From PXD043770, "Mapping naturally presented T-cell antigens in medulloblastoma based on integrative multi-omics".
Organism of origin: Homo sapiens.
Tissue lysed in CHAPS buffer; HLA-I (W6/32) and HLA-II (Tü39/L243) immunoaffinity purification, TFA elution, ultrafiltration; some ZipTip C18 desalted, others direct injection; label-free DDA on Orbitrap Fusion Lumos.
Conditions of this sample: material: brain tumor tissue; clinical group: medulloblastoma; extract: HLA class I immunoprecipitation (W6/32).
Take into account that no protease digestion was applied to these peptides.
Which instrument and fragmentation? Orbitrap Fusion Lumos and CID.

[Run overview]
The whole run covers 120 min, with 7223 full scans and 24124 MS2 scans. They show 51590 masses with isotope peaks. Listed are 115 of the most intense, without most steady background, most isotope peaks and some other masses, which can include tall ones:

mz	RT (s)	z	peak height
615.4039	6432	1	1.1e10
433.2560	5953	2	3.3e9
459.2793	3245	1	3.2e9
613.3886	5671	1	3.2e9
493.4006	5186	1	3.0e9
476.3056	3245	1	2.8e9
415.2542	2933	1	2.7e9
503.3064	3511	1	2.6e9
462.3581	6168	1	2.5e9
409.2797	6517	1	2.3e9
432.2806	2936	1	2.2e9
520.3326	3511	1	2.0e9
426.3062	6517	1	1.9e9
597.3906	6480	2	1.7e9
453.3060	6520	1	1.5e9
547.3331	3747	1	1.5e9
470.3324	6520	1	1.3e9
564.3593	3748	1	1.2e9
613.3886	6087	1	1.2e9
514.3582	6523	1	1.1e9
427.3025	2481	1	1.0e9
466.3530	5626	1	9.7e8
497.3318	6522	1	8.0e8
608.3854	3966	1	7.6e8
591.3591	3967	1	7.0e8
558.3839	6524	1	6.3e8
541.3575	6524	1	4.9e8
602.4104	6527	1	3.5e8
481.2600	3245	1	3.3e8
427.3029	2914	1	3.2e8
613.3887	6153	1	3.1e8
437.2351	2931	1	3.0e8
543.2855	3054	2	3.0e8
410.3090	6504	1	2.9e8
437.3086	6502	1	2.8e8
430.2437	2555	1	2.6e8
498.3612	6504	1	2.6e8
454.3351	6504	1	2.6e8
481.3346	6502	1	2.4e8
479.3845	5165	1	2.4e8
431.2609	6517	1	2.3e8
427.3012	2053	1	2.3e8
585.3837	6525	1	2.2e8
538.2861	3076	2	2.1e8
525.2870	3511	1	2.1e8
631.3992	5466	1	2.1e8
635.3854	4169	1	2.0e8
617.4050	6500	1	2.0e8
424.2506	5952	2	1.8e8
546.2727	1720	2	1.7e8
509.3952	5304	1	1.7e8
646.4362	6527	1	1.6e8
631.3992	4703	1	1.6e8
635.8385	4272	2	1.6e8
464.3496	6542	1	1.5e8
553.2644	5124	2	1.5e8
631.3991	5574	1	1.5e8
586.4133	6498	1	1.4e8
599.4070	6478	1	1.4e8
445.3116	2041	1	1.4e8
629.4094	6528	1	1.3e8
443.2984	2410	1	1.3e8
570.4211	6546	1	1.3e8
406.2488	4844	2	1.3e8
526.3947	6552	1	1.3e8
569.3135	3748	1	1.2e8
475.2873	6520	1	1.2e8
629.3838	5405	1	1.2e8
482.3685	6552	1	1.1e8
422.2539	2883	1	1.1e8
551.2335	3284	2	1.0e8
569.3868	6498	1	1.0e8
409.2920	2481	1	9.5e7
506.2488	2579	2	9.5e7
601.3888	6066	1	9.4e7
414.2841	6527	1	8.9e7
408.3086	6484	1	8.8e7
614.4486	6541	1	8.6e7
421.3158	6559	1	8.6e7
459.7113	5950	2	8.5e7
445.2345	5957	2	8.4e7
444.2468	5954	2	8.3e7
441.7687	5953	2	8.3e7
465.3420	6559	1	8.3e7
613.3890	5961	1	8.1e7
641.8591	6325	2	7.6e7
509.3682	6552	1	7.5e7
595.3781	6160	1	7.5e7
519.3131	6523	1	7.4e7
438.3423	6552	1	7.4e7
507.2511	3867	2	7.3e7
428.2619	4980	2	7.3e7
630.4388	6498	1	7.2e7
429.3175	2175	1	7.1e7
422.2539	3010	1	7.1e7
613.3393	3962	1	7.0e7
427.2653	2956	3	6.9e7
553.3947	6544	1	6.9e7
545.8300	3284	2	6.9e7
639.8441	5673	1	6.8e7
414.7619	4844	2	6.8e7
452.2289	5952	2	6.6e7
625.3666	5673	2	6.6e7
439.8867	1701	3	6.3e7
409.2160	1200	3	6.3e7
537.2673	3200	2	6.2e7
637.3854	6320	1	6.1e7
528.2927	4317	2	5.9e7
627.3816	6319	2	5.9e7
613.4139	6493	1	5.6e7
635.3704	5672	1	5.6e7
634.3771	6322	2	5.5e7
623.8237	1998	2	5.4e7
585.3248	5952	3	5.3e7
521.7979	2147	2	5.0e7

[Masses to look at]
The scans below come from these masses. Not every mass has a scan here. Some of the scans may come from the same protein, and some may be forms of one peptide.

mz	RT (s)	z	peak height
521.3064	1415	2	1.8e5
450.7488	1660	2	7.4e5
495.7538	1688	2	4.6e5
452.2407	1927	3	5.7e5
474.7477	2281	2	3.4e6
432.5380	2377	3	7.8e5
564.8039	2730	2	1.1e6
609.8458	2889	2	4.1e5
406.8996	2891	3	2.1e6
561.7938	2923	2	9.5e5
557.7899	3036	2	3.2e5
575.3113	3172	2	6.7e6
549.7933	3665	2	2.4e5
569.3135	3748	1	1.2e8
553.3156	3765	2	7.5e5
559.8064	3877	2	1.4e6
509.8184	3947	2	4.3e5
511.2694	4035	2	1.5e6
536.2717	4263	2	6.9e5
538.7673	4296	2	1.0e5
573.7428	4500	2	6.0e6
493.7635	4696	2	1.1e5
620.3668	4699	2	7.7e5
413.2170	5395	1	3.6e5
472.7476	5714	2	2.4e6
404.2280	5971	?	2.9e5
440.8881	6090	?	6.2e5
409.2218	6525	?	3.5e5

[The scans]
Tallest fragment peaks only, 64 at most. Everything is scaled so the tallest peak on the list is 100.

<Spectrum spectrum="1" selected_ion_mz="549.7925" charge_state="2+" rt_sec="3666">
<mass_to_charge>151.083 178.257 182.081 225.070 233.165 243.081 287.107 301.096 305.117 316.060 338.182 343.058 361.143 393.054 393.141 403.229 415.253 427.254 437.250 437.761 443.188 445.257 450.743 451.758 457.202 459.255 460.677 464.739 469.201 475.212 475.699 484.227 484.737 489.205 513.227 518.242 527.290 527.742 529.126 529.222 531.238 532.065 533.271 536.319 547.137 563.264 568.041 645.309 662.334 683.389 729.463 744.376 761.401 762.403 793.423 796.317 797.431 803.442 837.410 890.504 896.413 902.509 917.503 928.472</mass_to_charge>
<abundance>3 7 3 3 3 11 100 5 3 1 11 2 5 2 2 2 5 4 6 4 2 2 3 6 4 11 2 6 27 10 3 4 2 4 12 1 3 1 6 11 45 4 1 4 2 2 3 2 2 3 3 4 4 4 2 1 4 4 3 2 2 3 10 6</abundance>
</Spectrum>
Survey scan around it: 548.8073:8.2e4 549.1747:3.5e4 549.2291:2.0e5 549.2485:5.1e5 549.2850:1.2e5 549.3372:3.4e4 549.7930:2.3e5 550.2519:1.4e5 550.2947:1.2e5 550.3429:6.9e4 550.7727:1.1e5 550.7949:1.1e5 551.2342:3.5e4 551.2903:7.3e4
Peak assignments: 182.081 -> y1 +Y | 338.182 -> y2 +R | 437.250 -> y3 +V | 536.319 -> y4 +V | 683.389 -> y5 +F | 797.431 -> y6 +N | 928.472 -> y7 +M | 464.739 -> y7++ | 563.264 -> b5 | 662.334 -> b6 +V | 761.401 -> b7 +V | 917.503 -> b8 +R | 459.255 -> b8++ | 645.309 -> b6-NH3 | 744.376 -> b7-NH3 | 450.743 -> b8-NH3++
Candidate: AVMNFVVRY (firm)
Source protein: Multifunctional procollagen lysine hydroxylase and glycosyltransferase LH3 (PLOD3, O60568)

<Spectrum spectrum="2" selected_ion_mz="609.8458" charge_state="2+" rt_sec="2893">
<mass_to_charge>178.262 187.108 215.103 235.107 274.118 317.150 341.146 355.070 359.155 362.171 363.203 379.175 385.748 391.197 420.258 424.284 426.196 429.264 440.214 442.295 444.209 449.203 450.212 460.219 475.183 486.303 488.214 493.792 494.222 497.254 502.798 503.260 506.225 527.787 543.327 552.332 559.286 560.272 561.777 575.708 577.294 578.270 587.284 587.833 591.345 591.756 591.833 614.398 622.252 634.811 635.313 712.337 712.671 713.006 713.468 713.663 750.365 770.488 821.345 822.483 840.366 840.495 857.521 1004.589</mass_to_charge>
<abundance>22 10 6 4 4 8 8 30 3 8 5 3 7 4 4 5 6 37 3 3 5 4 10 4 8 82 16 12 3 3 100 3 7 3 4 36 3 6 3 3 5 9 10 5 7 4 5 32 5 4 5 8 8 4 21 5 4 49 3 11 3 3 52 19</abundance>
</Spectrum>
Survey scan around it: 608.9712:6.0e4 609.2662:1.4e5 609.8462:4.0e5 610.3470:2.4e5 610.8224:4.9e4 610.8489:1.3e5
Peak assignments: 486.303 -> y4 | 614.398 -> y5 +K | 713.468 -> y6 +V | 770.488 -> y7 +G | 385.748 -> y7++ | 857.521 -> y8 +S | 429.264 -> y8++ | 1004.589 -> y9 +F | 502.798 -> y9++ | 552.332 -> y10++ +V | 215.103 -> b2 +DV | 362.171 -> b3 +F | 449.203 -> b4 +S | 506.225 -> b5 +G | 840.495 -> y8-NH3 | 420.258 -> y8-H2O++ | 493.792 -> y9-H2O++ | 543.327 -> y10-H2O++ | 488.214 -> b5-H2O | 587.284 -> b6-H2O | 187.108 -> a2 | 235.107 -> internal-FS | 391.197 -> internal-VFSG
Candidate: DVFSGVKPLTR (firm)
Source protein: WASH complex subunit 5 (WASHC5, Q12768)

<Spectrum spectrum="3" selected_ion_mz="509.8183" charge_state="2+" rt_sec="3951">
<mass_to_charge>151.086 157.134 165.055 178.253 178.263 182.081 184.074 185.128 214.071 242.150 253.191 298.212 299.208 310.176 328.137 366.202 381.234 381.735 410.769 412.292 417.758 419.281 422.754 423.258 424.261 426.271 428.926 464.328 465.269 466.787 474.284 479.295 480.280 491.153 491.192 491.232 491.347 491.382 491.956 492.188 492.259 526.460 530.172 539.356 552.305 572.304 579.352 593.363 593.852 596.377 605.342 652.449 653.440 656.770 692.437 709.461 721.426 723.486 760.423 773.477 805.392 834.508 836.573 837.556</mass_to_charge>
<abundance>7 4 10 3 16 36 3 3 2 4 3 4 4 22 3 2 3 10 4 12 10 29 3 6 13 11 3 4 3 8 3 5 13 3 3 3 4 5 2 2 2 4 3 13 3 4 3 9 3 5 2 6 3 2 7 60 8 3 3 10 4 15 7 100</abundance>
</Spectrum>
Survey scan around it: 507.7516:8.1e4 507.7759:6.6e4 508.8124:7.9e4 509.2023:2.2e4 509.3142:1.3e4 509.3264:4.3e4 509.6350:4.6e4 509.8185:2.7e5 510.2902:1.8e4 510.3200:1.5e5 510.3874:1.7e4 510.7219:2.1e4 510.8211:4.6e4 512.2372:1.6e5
Peak assignments: 182.081 -> y1 +Y | 310.176 -> y2 +K | 423.258 -> y3 +L | 480.280 -> y4 +G | 593.363 -> y5 +L | 721.426 -> y6 +Q | 834.508 -> y7 +L | 417.758 -> y7++ | 185.128 -> b2 +AL | 298.212 -> b3 +L | 426.271 -> b4 +Q | 539.356 -> b5 +L | 596.377 -> b6 +G | 709.461 -> b7 +L | 837.556 -> b8 +K | 419.281 -> b8++ | 579.352 -> b6-NH3 | 692.437 -> b7-NH3 | 410.769 -> b8-NH3++ | 157.134 -> a2 | 242.150 -> internal-LQ | 299.208 -> internal-GLK | 412.292 -> internal-LGLK
Candidate: ALLQLGLKY (firm)
Source protein: GPI ethanolamine phosphate transferase 3, catalytic subunit (PIGO, Q8TEQ8)

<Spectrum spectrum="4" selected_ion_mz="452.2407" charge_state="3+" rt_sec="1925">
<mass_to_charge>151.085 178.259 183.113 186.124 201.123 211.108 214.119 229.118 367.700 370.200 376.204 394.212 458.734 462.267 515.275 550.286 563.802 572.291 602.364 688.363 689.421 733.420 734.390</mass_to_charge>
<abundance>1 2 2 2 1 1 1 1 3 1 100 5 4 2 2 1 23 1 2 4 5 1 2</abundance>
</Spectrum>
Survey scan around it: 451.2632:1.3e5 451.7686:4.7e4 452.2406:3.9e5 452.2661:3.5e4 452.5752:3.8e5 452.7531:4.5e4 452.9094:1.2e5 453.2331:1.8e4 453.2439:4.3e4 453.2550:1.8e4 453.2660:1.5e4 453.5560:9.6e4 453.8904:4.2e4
Peak assignments: no ion series assigned
Candidate: unknown

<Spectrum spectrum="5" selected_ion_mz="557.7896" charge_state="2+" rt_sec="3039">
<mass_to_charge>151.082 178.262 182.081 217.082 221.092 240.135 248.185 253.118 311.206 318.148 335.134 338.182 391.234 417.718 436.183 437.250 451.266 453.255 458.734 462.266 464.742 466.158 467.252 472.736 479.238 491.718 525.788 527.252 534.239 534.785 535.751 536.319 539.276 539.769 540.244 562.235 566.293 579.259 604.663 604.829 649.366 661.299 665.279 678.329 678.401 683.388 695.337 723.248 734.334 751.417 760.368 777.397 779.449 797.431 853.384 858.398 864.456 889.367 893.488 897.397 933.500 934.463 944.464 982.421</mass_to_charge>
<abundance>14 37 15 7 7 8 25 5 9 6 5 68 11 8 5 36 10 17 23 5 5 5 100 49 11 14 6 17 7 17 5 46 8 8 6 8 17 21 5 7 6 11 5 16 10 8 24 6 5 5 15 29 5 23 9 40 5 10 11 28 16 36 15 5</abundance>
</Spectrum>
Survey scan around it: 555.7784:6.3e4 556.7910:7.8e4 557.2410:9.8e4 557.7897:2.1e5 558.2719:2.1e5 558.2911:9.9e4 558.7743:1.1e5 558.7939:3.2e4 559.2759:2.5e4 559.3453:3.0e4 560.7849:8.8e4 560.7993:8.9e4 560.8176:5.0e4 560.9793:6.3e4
Relative to scan 1, this peptide measures about 15.99 Da heavier. Recurring here: scan 1's y1, y2, y3, y4, y5 and y6. Shifted by that mass, divided by the ion's charge: scan 1's b5 to 579.259, b6 to 678.329, b7 to 777.397, b8 to 933.500, b8++ to 467.252.
Peak assignments: 182.081 -> y1 +Y | 338.182 -> y2 +R | 437.250 -> y3 +V | 536.319 -> y4 +V | 683.388 -> y5 +F | 797.431 -> y6 +N | 944.464 -> y7 +M[Oxidation] | 472.736 -> y7++ | 318.148 -> b3 +AVM[Oxidation] | 579.259 -> b5 +NF | 678.329 -> b6 +V | 777.397 -> b7 +V | 933.500 -> b8 +R | 467.252 -> b8++ | 562.235 -> b5-NH3 | 661.299 -> b6-NH3 | 760.368 -> b7-NH3 | 458.734 -> b8-NH3++ | 525.788 -> prec-CH4SO++
Candidate: AVM[Oxidation]NFVVRY (firm)
Source protein: Multifunctional procollagen lysine hydroxylase and glycosyltransferase LH3 (PLOD3, O60568)
Likely co-fragmented peptide: GTVYEDLRY (2+), giving 451.266 -> y3 | 566.293 -> y4 | 665.279 -> b6 | 695.337 -> y5 | 858.398 -> y6 | 934.463 -> b8

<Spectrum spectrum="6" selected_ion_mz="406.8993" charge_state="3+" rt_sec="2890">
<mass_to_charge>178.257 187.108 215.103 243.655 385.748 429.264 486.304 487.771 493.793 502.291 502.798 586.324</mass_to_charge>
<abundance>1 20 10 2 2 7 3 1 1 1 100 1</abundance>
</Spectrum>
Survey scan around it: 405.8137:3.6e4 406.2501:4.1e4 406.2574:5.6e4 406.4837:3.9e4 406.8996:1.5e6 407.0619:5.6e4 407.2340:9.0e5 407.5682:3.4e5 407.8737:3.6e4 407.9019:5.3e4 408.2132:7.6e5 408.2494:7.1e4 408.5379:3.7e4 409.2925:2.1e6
The same neutral mass as scan 2, at another charge and at about the same time. The peaks in common include that scan's b2, y4, y7++, y8++ and y9++.
Peak assignments: 486.304 -> y4 | 243.655 -> y4++ | 385.748 -> y7++ +GVK | 429.264 -> y8++ +S | 502.798 -> y9++ +F | 215.103 -> b2 +DV | 493.793 -> y9-H2O++ | 187.108 -> a2
Candidate: DVFSGVKPLTR (good)
Source protein: WASH complex subunit 5 (WASHC5, Q12768)

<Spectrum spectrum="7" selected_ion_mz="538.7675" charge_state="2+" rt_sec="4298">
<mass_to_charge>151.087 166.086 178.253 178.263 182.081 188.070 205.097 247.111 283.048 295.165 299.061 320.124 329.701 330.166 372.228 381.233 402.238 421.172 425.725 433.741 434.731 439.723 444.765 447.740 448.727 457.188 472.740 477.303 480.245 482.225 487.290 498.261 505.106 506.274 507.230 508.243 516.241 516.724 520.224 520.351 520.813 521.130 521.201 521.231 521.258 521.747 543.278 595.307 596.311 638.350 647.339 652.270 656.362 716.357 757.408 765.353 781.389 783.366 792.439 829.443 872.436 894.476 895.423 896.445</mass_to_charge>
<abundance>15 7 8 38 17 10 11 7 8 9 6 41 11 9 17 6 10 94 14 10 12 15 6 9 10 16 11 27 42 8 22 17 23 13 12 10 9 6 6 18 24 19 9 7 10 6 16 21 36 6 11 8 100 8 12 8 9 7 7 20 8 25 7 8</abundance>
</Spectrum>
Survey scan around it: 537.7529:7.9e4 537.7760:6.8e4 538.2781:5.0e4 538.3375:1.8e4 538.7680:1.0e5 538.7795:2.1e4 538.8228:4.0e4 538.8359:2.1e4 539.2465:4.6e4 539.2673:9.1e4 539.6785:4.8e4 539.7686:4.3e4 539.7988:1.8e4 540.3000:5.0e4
Peak assignments: 205.097 -> y1 +W | 320.124 -> y2 +D | 421.172 -> y3 +T | 647.339 -> y5 +IL | 543.278 -> b5 | 656.362 -> b6 +L | 757.408 -> b7 +T | 872.436 -> b8 +D | 516.241 -> y4-H2O | 638.350 -> b6-H2O | 330.166 -> internal-LTD
Candidate: AETQILTDW (firm)
Source protein: Transcriptional adapter 3 (TADA3, O75528)

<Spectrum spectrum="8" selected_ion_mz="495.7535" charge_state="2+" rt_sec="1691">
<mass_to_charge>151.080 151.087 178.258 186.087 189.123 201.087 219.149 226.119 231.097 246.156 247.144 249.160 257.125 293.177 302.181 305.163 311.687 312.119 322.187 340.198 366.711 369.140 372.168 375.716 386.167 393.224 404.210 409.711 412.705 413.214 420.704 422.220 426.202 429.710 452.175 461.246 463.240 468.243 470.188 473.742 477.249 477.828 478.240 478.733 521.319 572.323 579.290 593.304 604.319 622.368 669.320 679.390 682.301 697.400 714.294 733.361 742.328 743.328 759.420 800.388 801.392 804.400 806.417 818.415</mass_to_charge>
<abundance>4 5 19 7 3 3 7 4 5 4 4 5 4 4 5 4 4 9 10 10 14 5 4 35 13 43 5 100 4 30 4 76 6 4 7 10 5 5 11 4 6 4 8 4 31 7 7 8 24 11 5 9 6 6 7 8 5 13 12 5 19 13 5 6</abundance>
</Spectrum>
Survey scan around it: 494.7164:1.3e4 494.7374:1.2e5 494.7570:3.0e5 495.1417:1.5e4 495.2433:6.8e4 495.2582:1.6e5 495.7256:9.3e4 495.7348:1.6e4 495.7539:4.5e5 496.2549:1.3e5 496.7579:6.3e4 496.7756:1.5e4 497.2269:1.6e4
Peak assignments: 322.187 -> y2 +RF | 393.224 -> y3 +A | 521.319 -> y4 +K | 622.368 -> y5 +T | 311.687 -> y5++ | 679.390 -> y6 +G | 340.198 -> y6++ | 375.716 -> y7++ +A | 312.119 -> b3 +[Gln->pyro-Glu]-QEA | 369.140 -> b4 +G | 470.188 -> b5 +T | 669.320 -> b7 +KA | 413.214 -> b8++ +R | 305.163 -> y2-NH3 | 366.711 -> y7-H2O++ | 452.175 -> b5-H2O | 404.210 -> b8-H2O++
Candidate: [Gln->pyro-Glu]-QEAGTKARF (firm)
Source protein: Protein-glutamine gamma-glutamyltransferase 2 (TGM2, P21980)

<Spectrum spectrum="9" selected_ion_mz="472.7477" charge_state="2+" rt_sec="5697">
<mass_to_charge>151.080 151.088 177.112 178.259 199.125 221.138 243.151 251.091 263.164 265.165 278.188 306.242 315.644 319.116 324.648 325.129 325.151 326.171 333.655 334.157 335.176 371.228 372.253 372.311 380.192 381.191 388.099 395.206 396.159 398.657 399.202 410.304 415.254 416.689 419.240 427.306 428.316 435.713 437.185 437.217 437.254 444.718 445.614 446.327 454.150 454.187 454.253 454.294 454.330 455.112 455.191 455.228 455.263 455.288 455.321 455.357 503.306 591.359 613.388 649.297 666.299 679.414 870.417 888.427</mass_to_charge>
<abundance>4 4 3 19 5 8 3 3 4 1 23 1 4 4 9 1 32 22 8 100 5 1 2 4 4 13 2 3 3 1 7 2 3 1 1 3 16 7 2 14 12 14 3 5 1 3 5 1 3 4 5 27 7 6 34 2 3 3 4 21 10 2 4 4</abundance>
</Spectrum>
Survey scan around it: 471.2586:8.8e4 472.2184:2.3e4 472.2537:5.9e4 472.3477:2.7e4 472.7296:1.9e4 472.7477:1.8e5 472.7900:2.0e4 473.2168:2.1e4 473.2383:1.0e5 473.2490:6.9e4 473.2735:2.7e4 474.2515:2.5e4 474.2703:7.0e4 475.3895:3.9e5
Peak assignments: no ion series assigned
Candidate: no peptide assigned

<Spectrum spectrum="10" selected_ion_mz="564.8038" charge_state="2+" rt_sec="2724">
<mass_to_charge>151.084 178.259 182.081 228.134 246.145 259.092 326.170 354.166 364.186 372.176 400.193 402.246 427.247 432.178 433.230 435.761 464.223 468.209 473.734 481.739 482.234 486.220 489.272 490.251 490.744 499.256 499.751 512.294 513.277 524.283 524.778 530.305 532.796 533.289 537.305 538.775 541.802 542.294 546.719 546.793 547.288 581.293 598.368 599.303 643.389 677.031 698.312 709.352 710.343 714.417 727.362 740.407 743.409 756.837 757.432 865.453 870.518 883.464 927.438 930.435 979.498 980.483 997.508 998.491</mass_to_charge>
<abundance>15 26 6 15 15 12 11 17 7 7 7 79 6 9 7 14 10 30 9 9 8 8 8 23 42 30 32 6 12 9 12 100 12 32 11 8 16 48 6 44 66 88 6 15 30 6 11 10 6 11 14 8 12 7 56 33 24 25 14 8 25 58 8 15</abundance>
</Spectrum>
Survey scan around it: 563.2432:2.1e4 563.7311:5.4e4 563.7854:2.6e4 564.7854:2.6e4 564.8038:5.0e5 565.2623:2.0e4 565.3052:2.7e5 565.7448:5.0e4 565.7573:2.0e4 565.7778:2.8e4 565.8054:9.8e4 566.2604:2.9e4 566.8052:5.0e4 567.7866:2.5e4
Peak assignments: 246.145 -> y2 +NI | 402.246 -> y3 +R | 530.305 -> y4 +Q | 643.389 -> y5 +L | 757.432 -> y6 +N | 870.518 -> y7 +I | 435.761 -> y7++ | 259.092 -> b2 +EE | 372.176 -> b3 +I | 486.220 -> b4 +N | 599.303 -> b5 +L | 727.362 -> b6 +Q | 883.464 -> b7 +R | 997.508 -> b8 +N | 499.256 -> b8++ | 228.134 -> y2-H2O | 512.294 -> y4-H2O | 513.277 -> y4-NH3 | 740.407 -> y6-NH3 | 427.247 -> y7-NH3++ | 354.166 -> b3-H2O | 468.209 -> b4-H2O | 581.293 -> b5-H2O | 709.352 -> b6-H2O | 865.453 -> b7-H2O | 433.230 -> b7-H2O++ | 979.498 -> b8-H2O | 980.483 -> b8-NH3 | 490.251 -> b8-H2O++ | 490.744 -> b8-NH3++
Candidate: EEINLQRNI (firm)
Source protein: Microcephalin (MCPH1, Q8NEM0)

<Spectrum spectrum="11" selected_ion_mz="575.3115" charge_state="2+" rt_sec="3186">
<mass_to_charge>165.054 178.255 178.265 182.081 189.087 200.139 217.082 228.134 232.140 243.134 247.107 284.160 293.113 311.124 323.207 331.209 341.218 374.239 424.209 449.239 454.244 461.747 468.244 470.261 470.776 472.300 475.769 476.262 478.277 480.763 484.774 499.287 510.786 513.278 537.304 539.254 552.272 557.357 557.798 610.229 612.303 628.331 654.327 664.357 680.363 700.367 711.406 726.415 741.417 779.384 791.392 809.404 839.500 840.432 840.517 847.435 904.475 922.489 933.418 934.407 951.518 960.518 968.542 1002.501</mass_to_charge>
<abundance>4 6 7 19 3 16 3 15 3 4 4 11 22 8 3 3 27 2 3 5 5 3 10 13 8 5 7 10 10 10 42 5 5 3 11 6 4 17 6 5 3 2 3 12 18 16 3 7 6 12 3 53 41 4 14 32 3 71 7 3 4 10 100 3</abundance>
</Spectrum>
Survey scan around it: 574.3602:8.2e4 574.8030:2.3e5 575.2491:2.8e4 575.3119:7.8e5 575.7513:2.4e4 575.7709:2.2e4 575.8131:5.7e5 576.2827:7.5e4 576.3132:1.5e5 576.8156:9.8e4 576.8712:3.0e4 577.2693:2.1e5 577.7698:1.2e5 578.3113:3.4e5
Peak assignments: 182.081 -> y1 +Y | 311.124 -> y2 +E | 424.209 -> y3 +L | 552.272 -> y4 +Q | 680.363 -> y5 +K | 809.404 -> y6 +E | 922.489 -> y7 +L | 461.747 -> y7++ | 228.134 -> b2 +NL | 341.218 -> b3 +L | 470.261 -> b4 +E | 726.415 -> b6 +KQ | 839.500 -> b7 +L | 968.542 -> b8 +E | 484.774 -> b8++ | 293.113 -> y2-H2O | 791.392 -> y6-H2O | 904.475 -> y7-H2O | 323.207 -> b3-H2O | 951.518 -> b8-NH3 | 475.769 -> b8-H2O++ | 476.262 -> b8-NH3++ | 200.139 -> a2 | 243.134 -> internal-LE | 499.287 -> internal-LEKQ
Candidate: NLLEKQLEY (firm)
Source protein: Centrosomal protein of 57 kDa (CEP57, Q86XR8)

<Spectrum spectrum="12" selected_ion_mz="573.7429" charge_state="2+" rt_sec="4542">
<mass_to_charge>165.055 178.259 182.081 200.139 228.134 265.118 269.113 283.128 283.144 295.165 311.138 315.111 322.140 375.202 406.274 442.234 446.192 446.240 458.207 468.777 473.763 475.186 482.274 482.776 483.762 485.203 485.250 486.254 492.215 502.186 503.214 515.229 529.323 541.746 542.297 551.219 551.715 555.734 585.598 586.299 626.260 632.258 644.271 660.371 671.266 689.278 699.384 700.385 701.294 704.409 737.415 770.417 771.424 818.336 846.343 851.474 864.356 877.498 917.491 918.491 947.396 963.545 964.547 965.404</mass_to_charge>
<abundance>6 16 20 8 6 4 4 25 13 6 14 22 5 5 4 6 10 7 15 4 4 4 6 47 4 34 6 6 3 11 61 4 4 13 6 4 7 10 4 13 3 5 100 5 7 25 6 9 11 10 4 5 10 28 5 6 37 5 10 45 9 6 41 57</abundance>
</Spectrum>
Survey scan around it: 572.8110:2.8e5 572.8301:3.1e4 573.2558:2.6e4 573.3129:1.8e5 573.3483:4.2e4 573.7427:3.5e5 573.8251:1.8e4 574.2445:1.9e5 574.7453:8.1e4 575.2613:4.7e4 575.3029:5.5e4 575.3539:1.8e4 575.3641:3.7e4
Peak assignments: 182.081 -> y1 +Y | 283.128 -> y2 +T | 446.192 -> y3 +Y | 503.214 -> y4 +G | 632.258 -> y5 +E | 689.278 -> y6 +G | 311.138 -> b2 +YF | 458.207 -> b3 +F | 515.229 -> b4 +G | 644.271 -> b5 +E | 701.294 -> b6 +G | 864.356 -> b7 +Y | 965.404 -> b8 +T | 265.118 -> y2-H2O | 485.203 -> y4-H2O | 671.266 -> y6-H2O | 818.336 -> y7-H2O | 626.260 -> b5-H2O | 846.343 -> b7-H2O | 947.396 -> b8-H2O | 283.144 -> a2 | 322.140 -> internal-GYT
Candidate: YFFGEGYTY (firm)
Source protein: RNA demethylase ALKBH5 (ALKBH5, Q6P6C2)
Likely co-fragmented peptide: NIFAITFRY (2+), giving 228.134 -> b2 | 375.202 -> b3 | 446.240 -> b4 | 485.250 -> y3 | 586.299 -> y4 | 660.371 -> b6 | 699.384 -> y5 | 770.417 -> y6 | 917.491 -> y7 | 963.545 -> b8

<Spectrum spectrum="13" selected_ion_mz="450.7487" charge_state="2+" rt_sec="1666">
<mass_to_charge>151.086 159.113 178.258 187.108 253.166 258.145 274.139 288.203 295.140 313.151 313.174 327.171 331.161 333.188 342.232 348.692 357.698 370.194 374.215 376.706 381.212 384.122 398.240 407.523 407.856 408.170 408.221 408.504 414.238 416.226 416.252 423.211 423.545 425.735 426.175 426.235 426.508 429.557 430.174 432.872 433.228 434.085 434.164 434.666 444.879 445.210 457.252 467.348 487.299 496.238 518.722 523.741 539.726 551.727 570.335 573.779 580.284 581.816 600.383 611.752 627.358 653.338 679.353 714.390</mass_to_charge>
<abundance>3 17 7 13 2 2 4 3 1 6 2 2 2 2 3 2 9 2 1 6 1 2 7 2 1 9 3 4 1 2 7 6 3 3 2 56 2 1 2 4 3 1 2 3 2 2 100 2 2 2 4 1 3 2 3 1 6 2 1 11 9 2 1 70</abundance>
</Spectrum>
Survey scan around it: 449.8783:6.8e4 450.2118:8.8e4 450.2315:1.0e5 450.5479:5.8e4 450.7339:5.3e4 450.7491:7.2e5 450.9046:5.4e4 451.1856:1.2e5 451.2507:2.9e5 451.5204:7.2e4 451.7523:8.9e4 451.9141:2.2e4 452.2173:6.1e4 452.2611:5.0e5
Peak assignments: 457.252 -> y4 | 570.335 -> y5 +I | 627.358 -> y6 +G | 714.390 -> y7 +S | 357.698 -> y7++ | 187.108 -> b2 +SV | 274.139 -> b3 +S | 331.161 -> b4 +G | 348.692 -> y7-H2O++ | 313.151 -> b4-H2O | 426.235 -> b5-H2O | 159.113 -> a2 | 258.145 -> internal-SGI
Candidate: SVSGIPNAR (firm)
Source protein: Centrosomal protein of 95 kDa (CEP95, Q96GE4)

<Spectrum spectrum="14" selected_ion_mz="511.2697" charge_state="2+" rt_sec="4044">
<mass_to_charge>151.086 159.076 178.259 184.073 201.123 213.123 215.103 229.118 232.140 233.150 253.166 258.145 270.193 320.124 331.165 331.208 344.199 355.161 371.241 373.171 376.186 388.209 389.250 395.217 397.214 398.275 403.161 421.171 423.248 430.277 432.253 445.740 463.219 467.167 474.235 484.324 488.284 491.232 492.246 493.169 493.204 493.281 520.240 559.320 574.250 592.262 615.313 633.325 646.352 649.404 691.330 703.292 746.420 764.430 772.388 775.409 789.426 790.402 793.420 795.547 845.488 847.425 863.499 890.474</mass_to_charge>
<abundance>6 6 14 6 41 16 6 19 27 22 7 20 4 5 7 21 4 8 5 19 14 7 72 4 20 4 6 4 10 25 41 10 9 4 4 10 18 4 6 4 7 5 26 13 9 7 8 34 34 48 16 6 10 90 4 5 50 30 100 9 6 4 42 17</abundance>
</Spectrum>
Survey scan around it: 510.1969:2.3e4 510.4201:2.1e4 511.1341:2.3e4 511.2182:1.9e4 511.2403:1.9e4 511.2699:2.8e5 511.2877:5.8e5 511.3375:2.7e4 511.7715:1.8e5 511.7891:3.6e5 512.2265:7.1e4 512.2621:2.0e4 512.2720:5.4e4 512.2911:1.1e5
Peak assignments: 232.140 -> y2 +GR | 331.208 -> y3 +V | 430.277 -> y4 +V | 559.320 -> y5 +E | 646.352 -> y6 +S | 793.420 -> y7 +F | 397.214 -> y7++ | 229.118 -> b2 +DI | 376.186 -> b3 +F | 463.219 -> b4 +S | 592.262 -> b5 +E | 691.330 -> b6 +V | 790.402 -> b7 +V | 847.425 -> b8 +G | 775.409 -> y7-H2O | 388.209 -> y7-H2O++ | 574.250 -> b5-H2O | 772.388 -> b7-H2O | 201.123 -> a2
Candidate: DIFSEVVGR (firm)
Source protein: ATP-dependent RNA helicase DDX54 (DDX54, Q8TDD1)
Likely co-fragmented peptide: SAVDFIRTL (2+), giving 159.076 -> b2 | 233.150 -> y2 | 258.145 -> b3 | 373.171 -> b4 | 389.250 -> y3 | 520.240 -> b5 | 633.325 -> b6 | 649.404 -> y5 | 764.430 -> y6 | 789.426 -> b7 | 863.499 -> y7 | 890.474 -> b8

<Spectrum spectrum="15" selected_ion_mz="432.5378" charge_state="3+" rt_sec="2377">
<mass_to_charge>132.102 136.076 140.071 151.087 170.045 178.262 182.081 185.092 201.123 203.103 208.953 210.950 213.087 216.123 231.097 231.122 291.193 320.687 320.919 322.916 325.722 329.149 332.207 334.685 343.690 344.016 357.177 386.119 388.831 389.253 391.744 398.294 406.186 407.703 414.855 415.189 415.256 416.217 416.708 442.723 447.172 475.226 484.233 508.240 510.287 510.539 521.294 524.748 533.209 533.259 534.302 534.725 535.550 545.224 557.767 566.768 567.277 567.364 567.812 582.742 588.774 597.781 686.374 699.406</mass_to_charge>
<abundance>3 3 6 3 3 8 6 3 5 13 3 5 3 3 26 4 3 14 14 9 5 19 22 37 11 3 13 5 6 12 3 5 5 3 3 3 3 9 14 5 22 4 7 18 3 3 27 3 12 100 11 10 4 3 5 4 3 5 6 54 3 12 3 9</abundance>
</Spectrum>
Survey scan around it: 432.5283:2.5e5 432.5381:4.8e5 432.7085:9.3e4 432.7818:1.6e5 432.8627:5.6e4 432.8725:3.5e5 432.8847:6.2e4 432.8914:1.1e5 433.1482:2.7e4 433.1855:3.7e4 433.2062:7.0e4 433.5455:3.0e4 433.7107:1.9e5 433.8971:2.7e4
Peak assignments: 182.081 -> y1 +Y | 329.149 -> y2 +F | 533.259 -> y8++ | 597.781 -> y9++ +E | 231.097 -> b2 +TE | 447.172 -> b4 +TD | 484.233 -> b8++ | 557.767 -> b9++ +F | 416.708 -> y6-NH3++ | 524.748 -> y8-NH3++ | 588.774 -> y9-H2O++ | 213.087 -> b2-H2O | 475.226 -> b8-H2O++ | 203.103 -> a2 | 521.294 -> internal-LRNH | 136.076 -> imm. Y
Candidate: TETDLRNHFY (firm)
Source protein: Pre-mRNA-splicing factor RBM22 (RBM22, Q9NW64)

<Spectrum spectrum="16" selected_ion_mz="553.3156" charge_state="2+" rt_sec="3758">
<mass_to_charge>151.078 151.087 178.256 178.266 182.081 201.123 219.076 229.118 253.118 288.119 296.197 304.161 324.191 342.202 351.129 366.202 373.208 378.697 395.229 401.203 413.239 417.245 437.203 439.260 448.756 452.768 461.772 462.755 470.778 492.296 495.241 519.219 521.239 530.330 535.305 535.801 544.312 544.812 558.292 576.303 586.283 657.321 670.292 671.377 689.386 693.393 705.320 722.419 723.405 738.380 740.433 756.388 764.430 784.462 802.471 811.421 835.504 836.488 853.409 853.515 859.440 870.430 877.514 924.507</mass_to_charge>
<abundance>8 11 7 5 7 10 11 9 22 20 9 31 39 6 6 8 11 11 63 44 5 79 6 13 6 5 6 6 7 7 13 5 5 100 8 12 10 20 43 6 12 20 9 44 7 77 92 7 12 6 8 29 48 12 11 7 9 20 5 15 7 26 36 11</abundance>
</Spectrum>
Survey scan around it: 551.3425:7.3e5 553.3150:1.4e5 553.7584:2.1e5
Peak assignments: 304.161 -> y2 +ER | 417.245 -> y3 +L | 530.330 -> y4 +I | 693.393 -> y5 +Y | 764.430 -> y6 +A | 877.514 -> y7 +I | 439.260 -> y7++ | 229.118 -> b2 +EV | 342.202 -> b3 +I | 413.239 -> b4 +A | 576.303 -> b5 +Y | 689.386 -> b6 +I | 802.471 -> b7 +L | 324.191 -> b3-H2O | 395.229 -> b4-H2O | 558.292 -> b5-H2O | 671.377 -> b6-H2O | 784.462 -> b7-H2O | 201.123 -> a2 | 544.312 -> prec-H2O++
Candidate: EVIAYILER (firm)
Source protein: Mediator of RNA polymerase II transcription subunit 23 (MED23, Q9ULK4)

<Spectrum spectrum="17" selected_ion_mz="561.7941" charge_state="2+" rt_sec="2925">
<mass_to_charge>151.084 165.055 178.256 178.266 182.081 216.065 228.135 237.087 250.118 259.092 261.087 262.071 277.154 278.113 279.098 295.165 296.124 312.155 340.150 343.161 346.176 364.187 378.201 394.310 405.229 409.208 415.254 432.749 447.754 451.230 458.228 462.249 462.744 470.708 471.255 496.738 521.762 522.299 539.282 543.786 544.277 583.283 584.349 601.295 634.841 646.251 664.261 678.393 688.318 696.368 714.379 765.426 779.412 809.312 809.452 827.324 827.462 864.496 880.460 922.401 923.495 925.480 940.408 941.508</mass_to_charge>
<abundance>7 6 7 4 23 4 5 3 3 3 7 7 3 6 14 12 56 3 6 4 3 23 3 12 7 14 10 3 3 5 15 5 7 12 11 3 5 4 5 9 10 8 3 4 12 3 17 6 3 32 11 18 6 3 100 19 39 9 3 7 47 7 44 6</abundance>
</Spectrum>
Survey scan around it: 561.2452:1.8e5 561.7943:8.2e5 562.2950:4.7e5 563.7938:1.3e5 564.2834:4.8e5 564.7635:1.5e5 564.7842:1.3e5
Peak assignments: 182.081 -> y1 +Y | 296.124 -> y2 +N | 409.208 -> y3 +I | 678.393 -> y5 +RI | 765.426 -> y6 +S | 864.496 -> y7 +V | 432.749 -> y7++ | 259.092 -> b2 +EE | 601.295 -> b5 +VSR | 714.379 -> b6 +I | 827.462 -> b7 +I | 941.508 -> b8 +N | 471.255 -> b8++ | 278.113 -> y2-H2O | 279.098 -> y2-NH3 | 340.150 -> b3-H2O | 583.283 -> b5-H2O | 696.368 -> b6-H2O | 809.452 -> b7-H2O | 405.229 -> b7-H2O++ | 923.495 -> b8-H2O | 462.249 -> b8-H2O++ | 462.744 -> b8-NH3++ | 228.135 -> internal-IN
Candidate: EEVSRIINY (firm)
Source protein: WASH complex subunit 5 (WASHC5, Q12768)

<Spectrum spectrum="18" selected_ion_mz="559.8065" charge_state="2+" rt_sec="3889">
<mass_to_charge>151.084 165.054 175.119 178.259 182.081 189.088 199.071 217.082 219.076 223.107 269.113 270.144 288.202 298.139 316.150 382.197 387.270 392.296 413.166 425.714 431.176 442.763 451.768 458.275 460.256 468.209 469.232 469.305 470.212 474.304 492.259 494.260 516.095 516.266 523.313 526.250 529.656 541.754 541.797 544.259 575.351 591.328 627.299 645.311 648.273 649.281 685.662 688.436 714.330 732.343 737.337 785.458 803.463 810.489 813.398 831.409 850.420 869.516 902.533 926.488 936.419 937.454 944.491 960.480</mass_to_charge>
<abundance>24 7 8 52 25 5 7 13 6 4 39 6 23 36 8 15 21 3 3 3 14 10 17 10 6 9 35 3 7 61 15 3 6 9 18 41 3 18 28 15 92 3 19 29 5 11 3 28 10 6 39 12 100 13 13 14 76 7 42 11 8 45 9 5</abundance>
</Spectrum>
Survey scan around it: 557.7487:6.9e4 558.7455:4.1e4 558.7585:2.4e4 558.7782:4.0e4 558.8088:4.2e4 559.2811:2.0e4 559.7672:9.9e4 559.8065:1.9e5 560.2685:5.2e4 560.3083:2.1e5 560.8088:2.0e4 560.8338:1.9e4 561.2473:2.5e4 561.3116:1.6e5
Peak assignments: 175.119 -> y1 +R | 288.202 -> y2 +L | 387.270 -> y3 +V | 474.304 -> y4 +S | 575.351 -> y5 +T | 688.436 -> y6 +L | 803.463 -> y7 +D | 902.533 -> y8 +V | 451.768 -> y8++ | 217.082 -> b2 +DT | 316.150 -> b3 +V | 431.176 -> b4 +D | 544.259 -> b5 +L | 645.311 -> b6 +T | 732.343 -> b7 +S | 831.409 -> b8 +V | 944.491 -> b9 +L | 785.458 -> y7-H2O | 442.763 -> y8-H2O++ | 199.071 -> b2-H2O | 298.139 -> b3-H2O | 413.166 -> b4-H2O | 526.250 -> b5-H2O | 627.299 -> b6-H2O | 714.330 -> b7-H2O | 813.398 -> b8-H2O | 926.488 -> b9-H2O | 189.088 -> a2 | 516.266 -> a5
Candidate: DTVDLTSVLR (firm)
Source protein: ADP-ribosylhydrolase ARH3 (ADPRS, Q9NX46)

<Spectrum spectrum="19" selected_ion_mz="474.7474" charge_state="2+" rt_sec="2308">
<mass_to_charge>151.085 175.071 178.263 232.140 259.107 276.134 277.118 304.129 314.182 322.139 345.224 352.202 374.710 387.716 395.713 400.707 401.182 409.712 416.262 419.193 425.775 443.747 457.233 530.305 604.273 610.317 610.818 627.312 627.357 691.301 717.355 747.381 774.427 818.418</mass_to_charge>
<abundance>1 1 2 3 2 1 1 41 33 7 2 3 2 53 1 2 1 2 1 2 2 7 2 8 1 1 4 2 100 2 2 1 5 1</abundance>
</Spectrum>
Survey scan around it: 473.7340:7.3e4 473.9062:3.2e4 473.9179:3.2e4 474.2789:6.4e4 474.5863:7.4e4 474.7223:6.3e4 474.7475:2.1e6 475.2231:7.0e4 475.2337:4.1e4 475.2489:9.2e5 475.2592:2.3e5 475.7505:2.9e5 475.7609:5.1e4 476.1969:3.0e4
Peak assignments: 232.140 -> y2 +GR | 345.224 -> y3 +I | 416.262 -> y4 +A | 530.305 -> y6 +GG | 627.357 -> y7 +P | 314.182 -> y7++ | 774.427 -> y8 +F | 387.716 -> y8++ | 175.071 -> b2 +SS | 322.139 -> b3 +F | 419.193 -> b4 +P | 604.273 -> b7 +GGA | 717.355 -> b8 +I | 304.129 -> b3-H2O | 401.182 -> b4-H2O
Candidate: SSFPGGAIGR (firm)
Source protein: Cadherin EGF LAG seven-pass G-type receptor 2 (CELSR2, Q9HCU4)

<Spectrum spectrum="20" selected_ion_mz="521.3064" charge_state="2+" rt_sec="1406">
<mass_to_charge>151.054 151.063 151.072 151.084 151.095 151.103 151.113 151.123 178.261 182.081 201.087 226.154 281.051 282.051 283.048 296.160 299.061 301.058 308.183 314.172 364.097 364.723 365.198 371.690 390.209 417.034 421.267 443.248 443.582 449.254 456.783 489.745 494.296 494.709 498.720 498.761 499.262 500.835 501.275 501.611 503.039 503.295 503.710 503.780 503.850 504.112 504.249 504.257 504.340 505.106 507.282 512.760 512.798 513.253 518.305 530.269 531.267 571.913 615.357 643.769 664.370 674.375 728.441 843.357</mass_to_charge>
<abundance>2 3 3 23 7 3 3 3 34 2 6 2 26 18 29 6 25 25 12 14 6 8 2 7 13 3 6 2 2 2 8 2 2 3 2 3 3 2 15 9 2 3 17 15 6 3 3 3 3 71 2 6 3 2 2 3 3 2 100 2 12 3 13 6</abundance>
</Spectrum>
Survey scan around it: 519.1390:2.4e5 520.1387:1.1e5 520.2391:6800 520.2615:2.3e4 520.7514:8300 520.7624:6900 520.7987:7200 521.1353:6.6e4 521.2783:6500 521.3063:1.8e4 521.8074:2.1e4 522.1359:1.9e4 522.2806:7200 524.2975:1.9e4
Peak assignments: 390.209 -> y4 | 518.305 -> y5 +K | 615.357 -> y6 +P | 308.183 -> y6++ | 728.441 -> y7 +L | 364.723 -> y7++ | 421.267 -> y8++ +I | 456.783 -> y9++ +A | 201.087 -> b2 +EA | 314.172 -> b3 +I | 501.275 -> y5-NH3 | 296.160 -> b3-H2O | 512.798 -> prec-NH3++
Candidate: EAILPKGSAR (firm)
Source protein: E1A-binding protein p400 (EP400, Q96L91)

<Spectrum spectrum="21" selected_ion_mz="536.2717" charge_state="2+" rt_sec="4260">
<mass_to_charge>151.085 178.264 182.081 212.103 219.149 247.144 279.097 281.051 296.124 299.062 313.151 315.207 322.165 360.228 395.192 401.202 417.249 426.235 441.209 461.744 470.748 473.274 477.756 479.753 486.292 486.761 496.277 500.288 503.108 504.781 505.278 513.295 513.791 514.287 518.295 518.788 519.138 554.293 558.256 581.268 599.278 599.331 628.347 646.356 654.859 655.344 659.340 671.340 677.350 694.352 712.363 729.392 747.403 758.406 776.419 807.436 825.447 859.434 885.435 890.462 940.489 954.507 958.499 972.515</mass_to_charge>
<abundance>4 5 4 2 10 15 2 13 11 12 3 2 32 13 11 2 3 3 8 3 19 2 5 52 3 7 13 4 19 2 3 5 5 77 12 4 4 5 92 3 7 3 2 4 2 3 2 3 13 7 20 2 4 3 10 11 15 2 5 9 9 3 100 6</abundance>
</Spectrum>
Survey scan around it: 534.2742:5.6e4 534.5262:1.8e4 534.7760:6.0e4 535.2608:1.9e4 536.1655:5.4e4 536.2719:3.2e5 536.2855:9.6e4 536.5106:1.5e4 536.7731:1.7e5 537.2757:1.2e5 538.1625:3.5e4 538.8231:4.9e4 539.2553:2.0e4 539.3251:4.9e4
Peak assignments: 182.081 -> y1 +Y | 296.124 -> y2 +N | 395.192 -> y3 +V | 558.256 -> y4 +Y | 671.340 -> y5 +I | 885.435 -> y7 +VD | 401.202 -> b4 | 514.287 -> b5 +I | 677.350 -> b6 +Y | 776.419 -> b7 +V | 890.462 -> b8 +N | 279.097 -> y2-NH3 | 496.277 -> b5-H2O | 659.340 -> b6-H2O | 758.406 -> b7-H2O | 486.292 -> a5
Candidate: SVVDIYVNY (firm)
Source protein: Brefeldin A-inhibited guanine nucleotide-exchange protein 1 (ARFGEF1, Q9Y6D6)

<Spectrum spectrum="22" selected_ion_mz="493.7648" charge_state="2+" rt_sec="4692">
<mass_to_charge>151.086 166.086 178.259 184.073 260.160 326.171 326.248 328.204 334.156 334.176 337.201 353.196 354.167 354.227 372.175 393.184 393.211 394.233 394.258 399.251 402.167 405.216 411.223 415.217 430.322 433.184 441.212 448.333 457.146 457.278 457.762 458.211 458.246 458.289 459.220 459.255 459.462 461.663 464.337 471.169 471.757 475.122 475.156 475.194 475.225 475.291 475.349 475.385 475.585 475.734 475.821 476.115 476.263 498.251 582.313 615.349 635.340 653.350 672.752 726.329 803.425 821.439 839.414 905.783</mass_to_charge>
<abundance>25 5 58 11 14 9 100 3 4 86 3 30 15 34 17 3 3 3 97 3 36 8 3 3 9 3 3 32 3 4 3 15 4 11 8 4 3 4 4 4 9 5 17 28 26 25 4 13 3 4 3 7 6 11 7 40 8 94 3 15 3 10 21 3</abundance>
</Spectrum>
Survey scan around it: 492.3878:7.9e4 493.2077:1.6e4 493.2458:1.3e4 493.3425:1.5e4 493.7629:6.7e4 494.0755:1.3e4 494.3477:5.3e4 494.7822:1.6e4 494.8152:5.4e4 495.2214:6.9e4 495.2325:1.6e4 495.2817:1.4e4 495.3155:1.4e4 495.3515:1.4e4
Peak assignments: 166.086 -> y1 +F | 334.176 -> y3 +PA | 405.216 -> y4 +A | 615.349 -> y6 +PL | 372.175 -> b3 +EEI | 582.313 -> b5 +PL | 653.350 -> b6 +A | 821.439 -> b8 +PA | 354.167 -> b3-H2O | 635.340 -> b6-H2O | 803.425 -> b8-H2O
Candidate: EEIPLAPAF (firm)
Source protein: Protein strawberry notch homolog 2 (SBNO2, Q9Y2G9)

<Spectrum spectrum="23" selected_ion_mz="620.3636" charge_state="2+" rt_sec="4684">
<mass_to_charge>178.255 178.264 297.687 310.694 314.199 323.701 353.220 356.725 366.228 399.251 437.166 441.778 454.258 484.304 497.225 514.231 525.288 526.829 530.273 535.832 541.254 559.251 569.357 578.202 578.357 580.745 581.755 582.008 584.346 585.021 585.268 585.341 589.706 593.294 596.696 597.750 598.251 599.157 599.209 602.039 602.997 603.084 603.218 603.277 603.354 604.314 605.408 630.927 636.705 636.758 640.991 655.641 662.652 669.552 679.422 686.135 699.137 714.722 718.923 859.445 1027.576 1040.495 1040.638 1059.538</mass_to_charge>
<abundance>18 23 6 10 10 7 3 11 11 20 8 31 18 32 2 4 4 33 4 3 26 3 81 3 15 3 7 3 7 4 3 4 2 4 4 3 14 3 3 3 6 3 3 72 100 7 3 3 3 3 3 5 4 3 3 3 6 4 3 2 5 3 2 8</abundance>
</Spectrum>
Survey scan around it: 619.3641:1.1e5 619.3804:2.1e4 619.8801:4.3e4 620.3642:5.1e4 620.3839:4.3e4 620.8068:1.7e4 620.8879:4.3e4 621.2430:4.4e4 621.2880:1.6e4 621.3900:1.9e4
Peak assignments: no ion series assigned
Candidate: no confident match

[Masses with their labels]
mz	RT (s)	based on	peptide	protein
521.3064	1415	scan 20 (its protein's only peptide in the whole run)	EAILPKGSAR	EP400 (rests on one peptide)
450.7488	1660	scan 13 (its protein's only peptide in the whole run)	SVSGIPNAR	CEP95 (rests on one peptide)
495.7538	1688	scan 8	[Gln->pyro-Glu]-QEAGTKARF	TGM2
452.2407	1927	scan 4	unknown	-
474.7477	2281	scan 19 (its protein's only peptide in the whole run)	SSFPGGAIGR	CELSR2 (rests on one peptide)
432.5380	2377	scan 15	TETDLRNHFY	RBM22
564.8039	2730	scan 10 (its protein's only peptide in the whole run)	EEINLQRNI	MCPH1 (rests on one peptide)
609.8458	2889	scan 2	DVFSGVKPLTR	WASHC5
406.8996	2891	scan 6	DVFSGVKPLTR	WASHC5
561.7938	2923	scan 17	EEVSRIINY	WASHC5
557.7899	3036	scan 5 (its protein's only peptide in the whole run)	AVM[Oxidation]NFVVRY	PLOD3 (rests on one peptide)
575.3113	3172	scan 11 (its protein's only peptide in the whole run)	NLLEKQLEY	CEP57 (rests on one peptide)
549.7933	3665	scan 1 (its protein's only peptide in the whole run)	AVMNFVVRY	PLOD3 (rests on one peptide)
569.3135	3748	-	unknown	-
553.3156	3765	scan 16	EVIAYILER	MED23
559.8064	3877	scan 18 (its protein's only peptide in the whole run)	DTVDLTSVLR	ADPRS (rests on one peptide)
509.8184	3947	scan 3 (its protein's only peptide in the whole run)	ALLQLGLKY	PIGO (rests on one peptide)
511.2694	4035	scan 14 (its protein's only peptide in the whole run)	DIFSEVVGR	DDX54 (rests on one peptide)
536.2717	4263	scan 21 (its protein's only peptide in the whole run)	SVVDIYVNY	ARFGEF1 (rests on one peptide)
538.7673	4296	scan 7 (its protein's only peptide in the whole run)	AETQILTDW	TADA3 (rests on one peptide)
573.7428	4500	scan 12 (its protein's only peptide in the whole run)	YFFGEGYTY	ALKBH5 (rests on one peptide)
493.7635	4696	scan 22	EEIPLAPAF	SBNO2
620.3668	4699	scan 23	unknown	-
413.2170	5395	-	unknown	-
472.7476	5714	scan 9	unknown	-
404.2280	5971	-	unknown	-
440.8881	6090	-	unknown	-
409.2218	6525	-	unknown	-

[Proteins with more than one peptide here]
- Scans 2, 6 and 17: 2 peptides of WASH complex subunit 5 (WASHC5, Q12768). These scans cover residues 455-465 and 772-780 of its 1159 residues.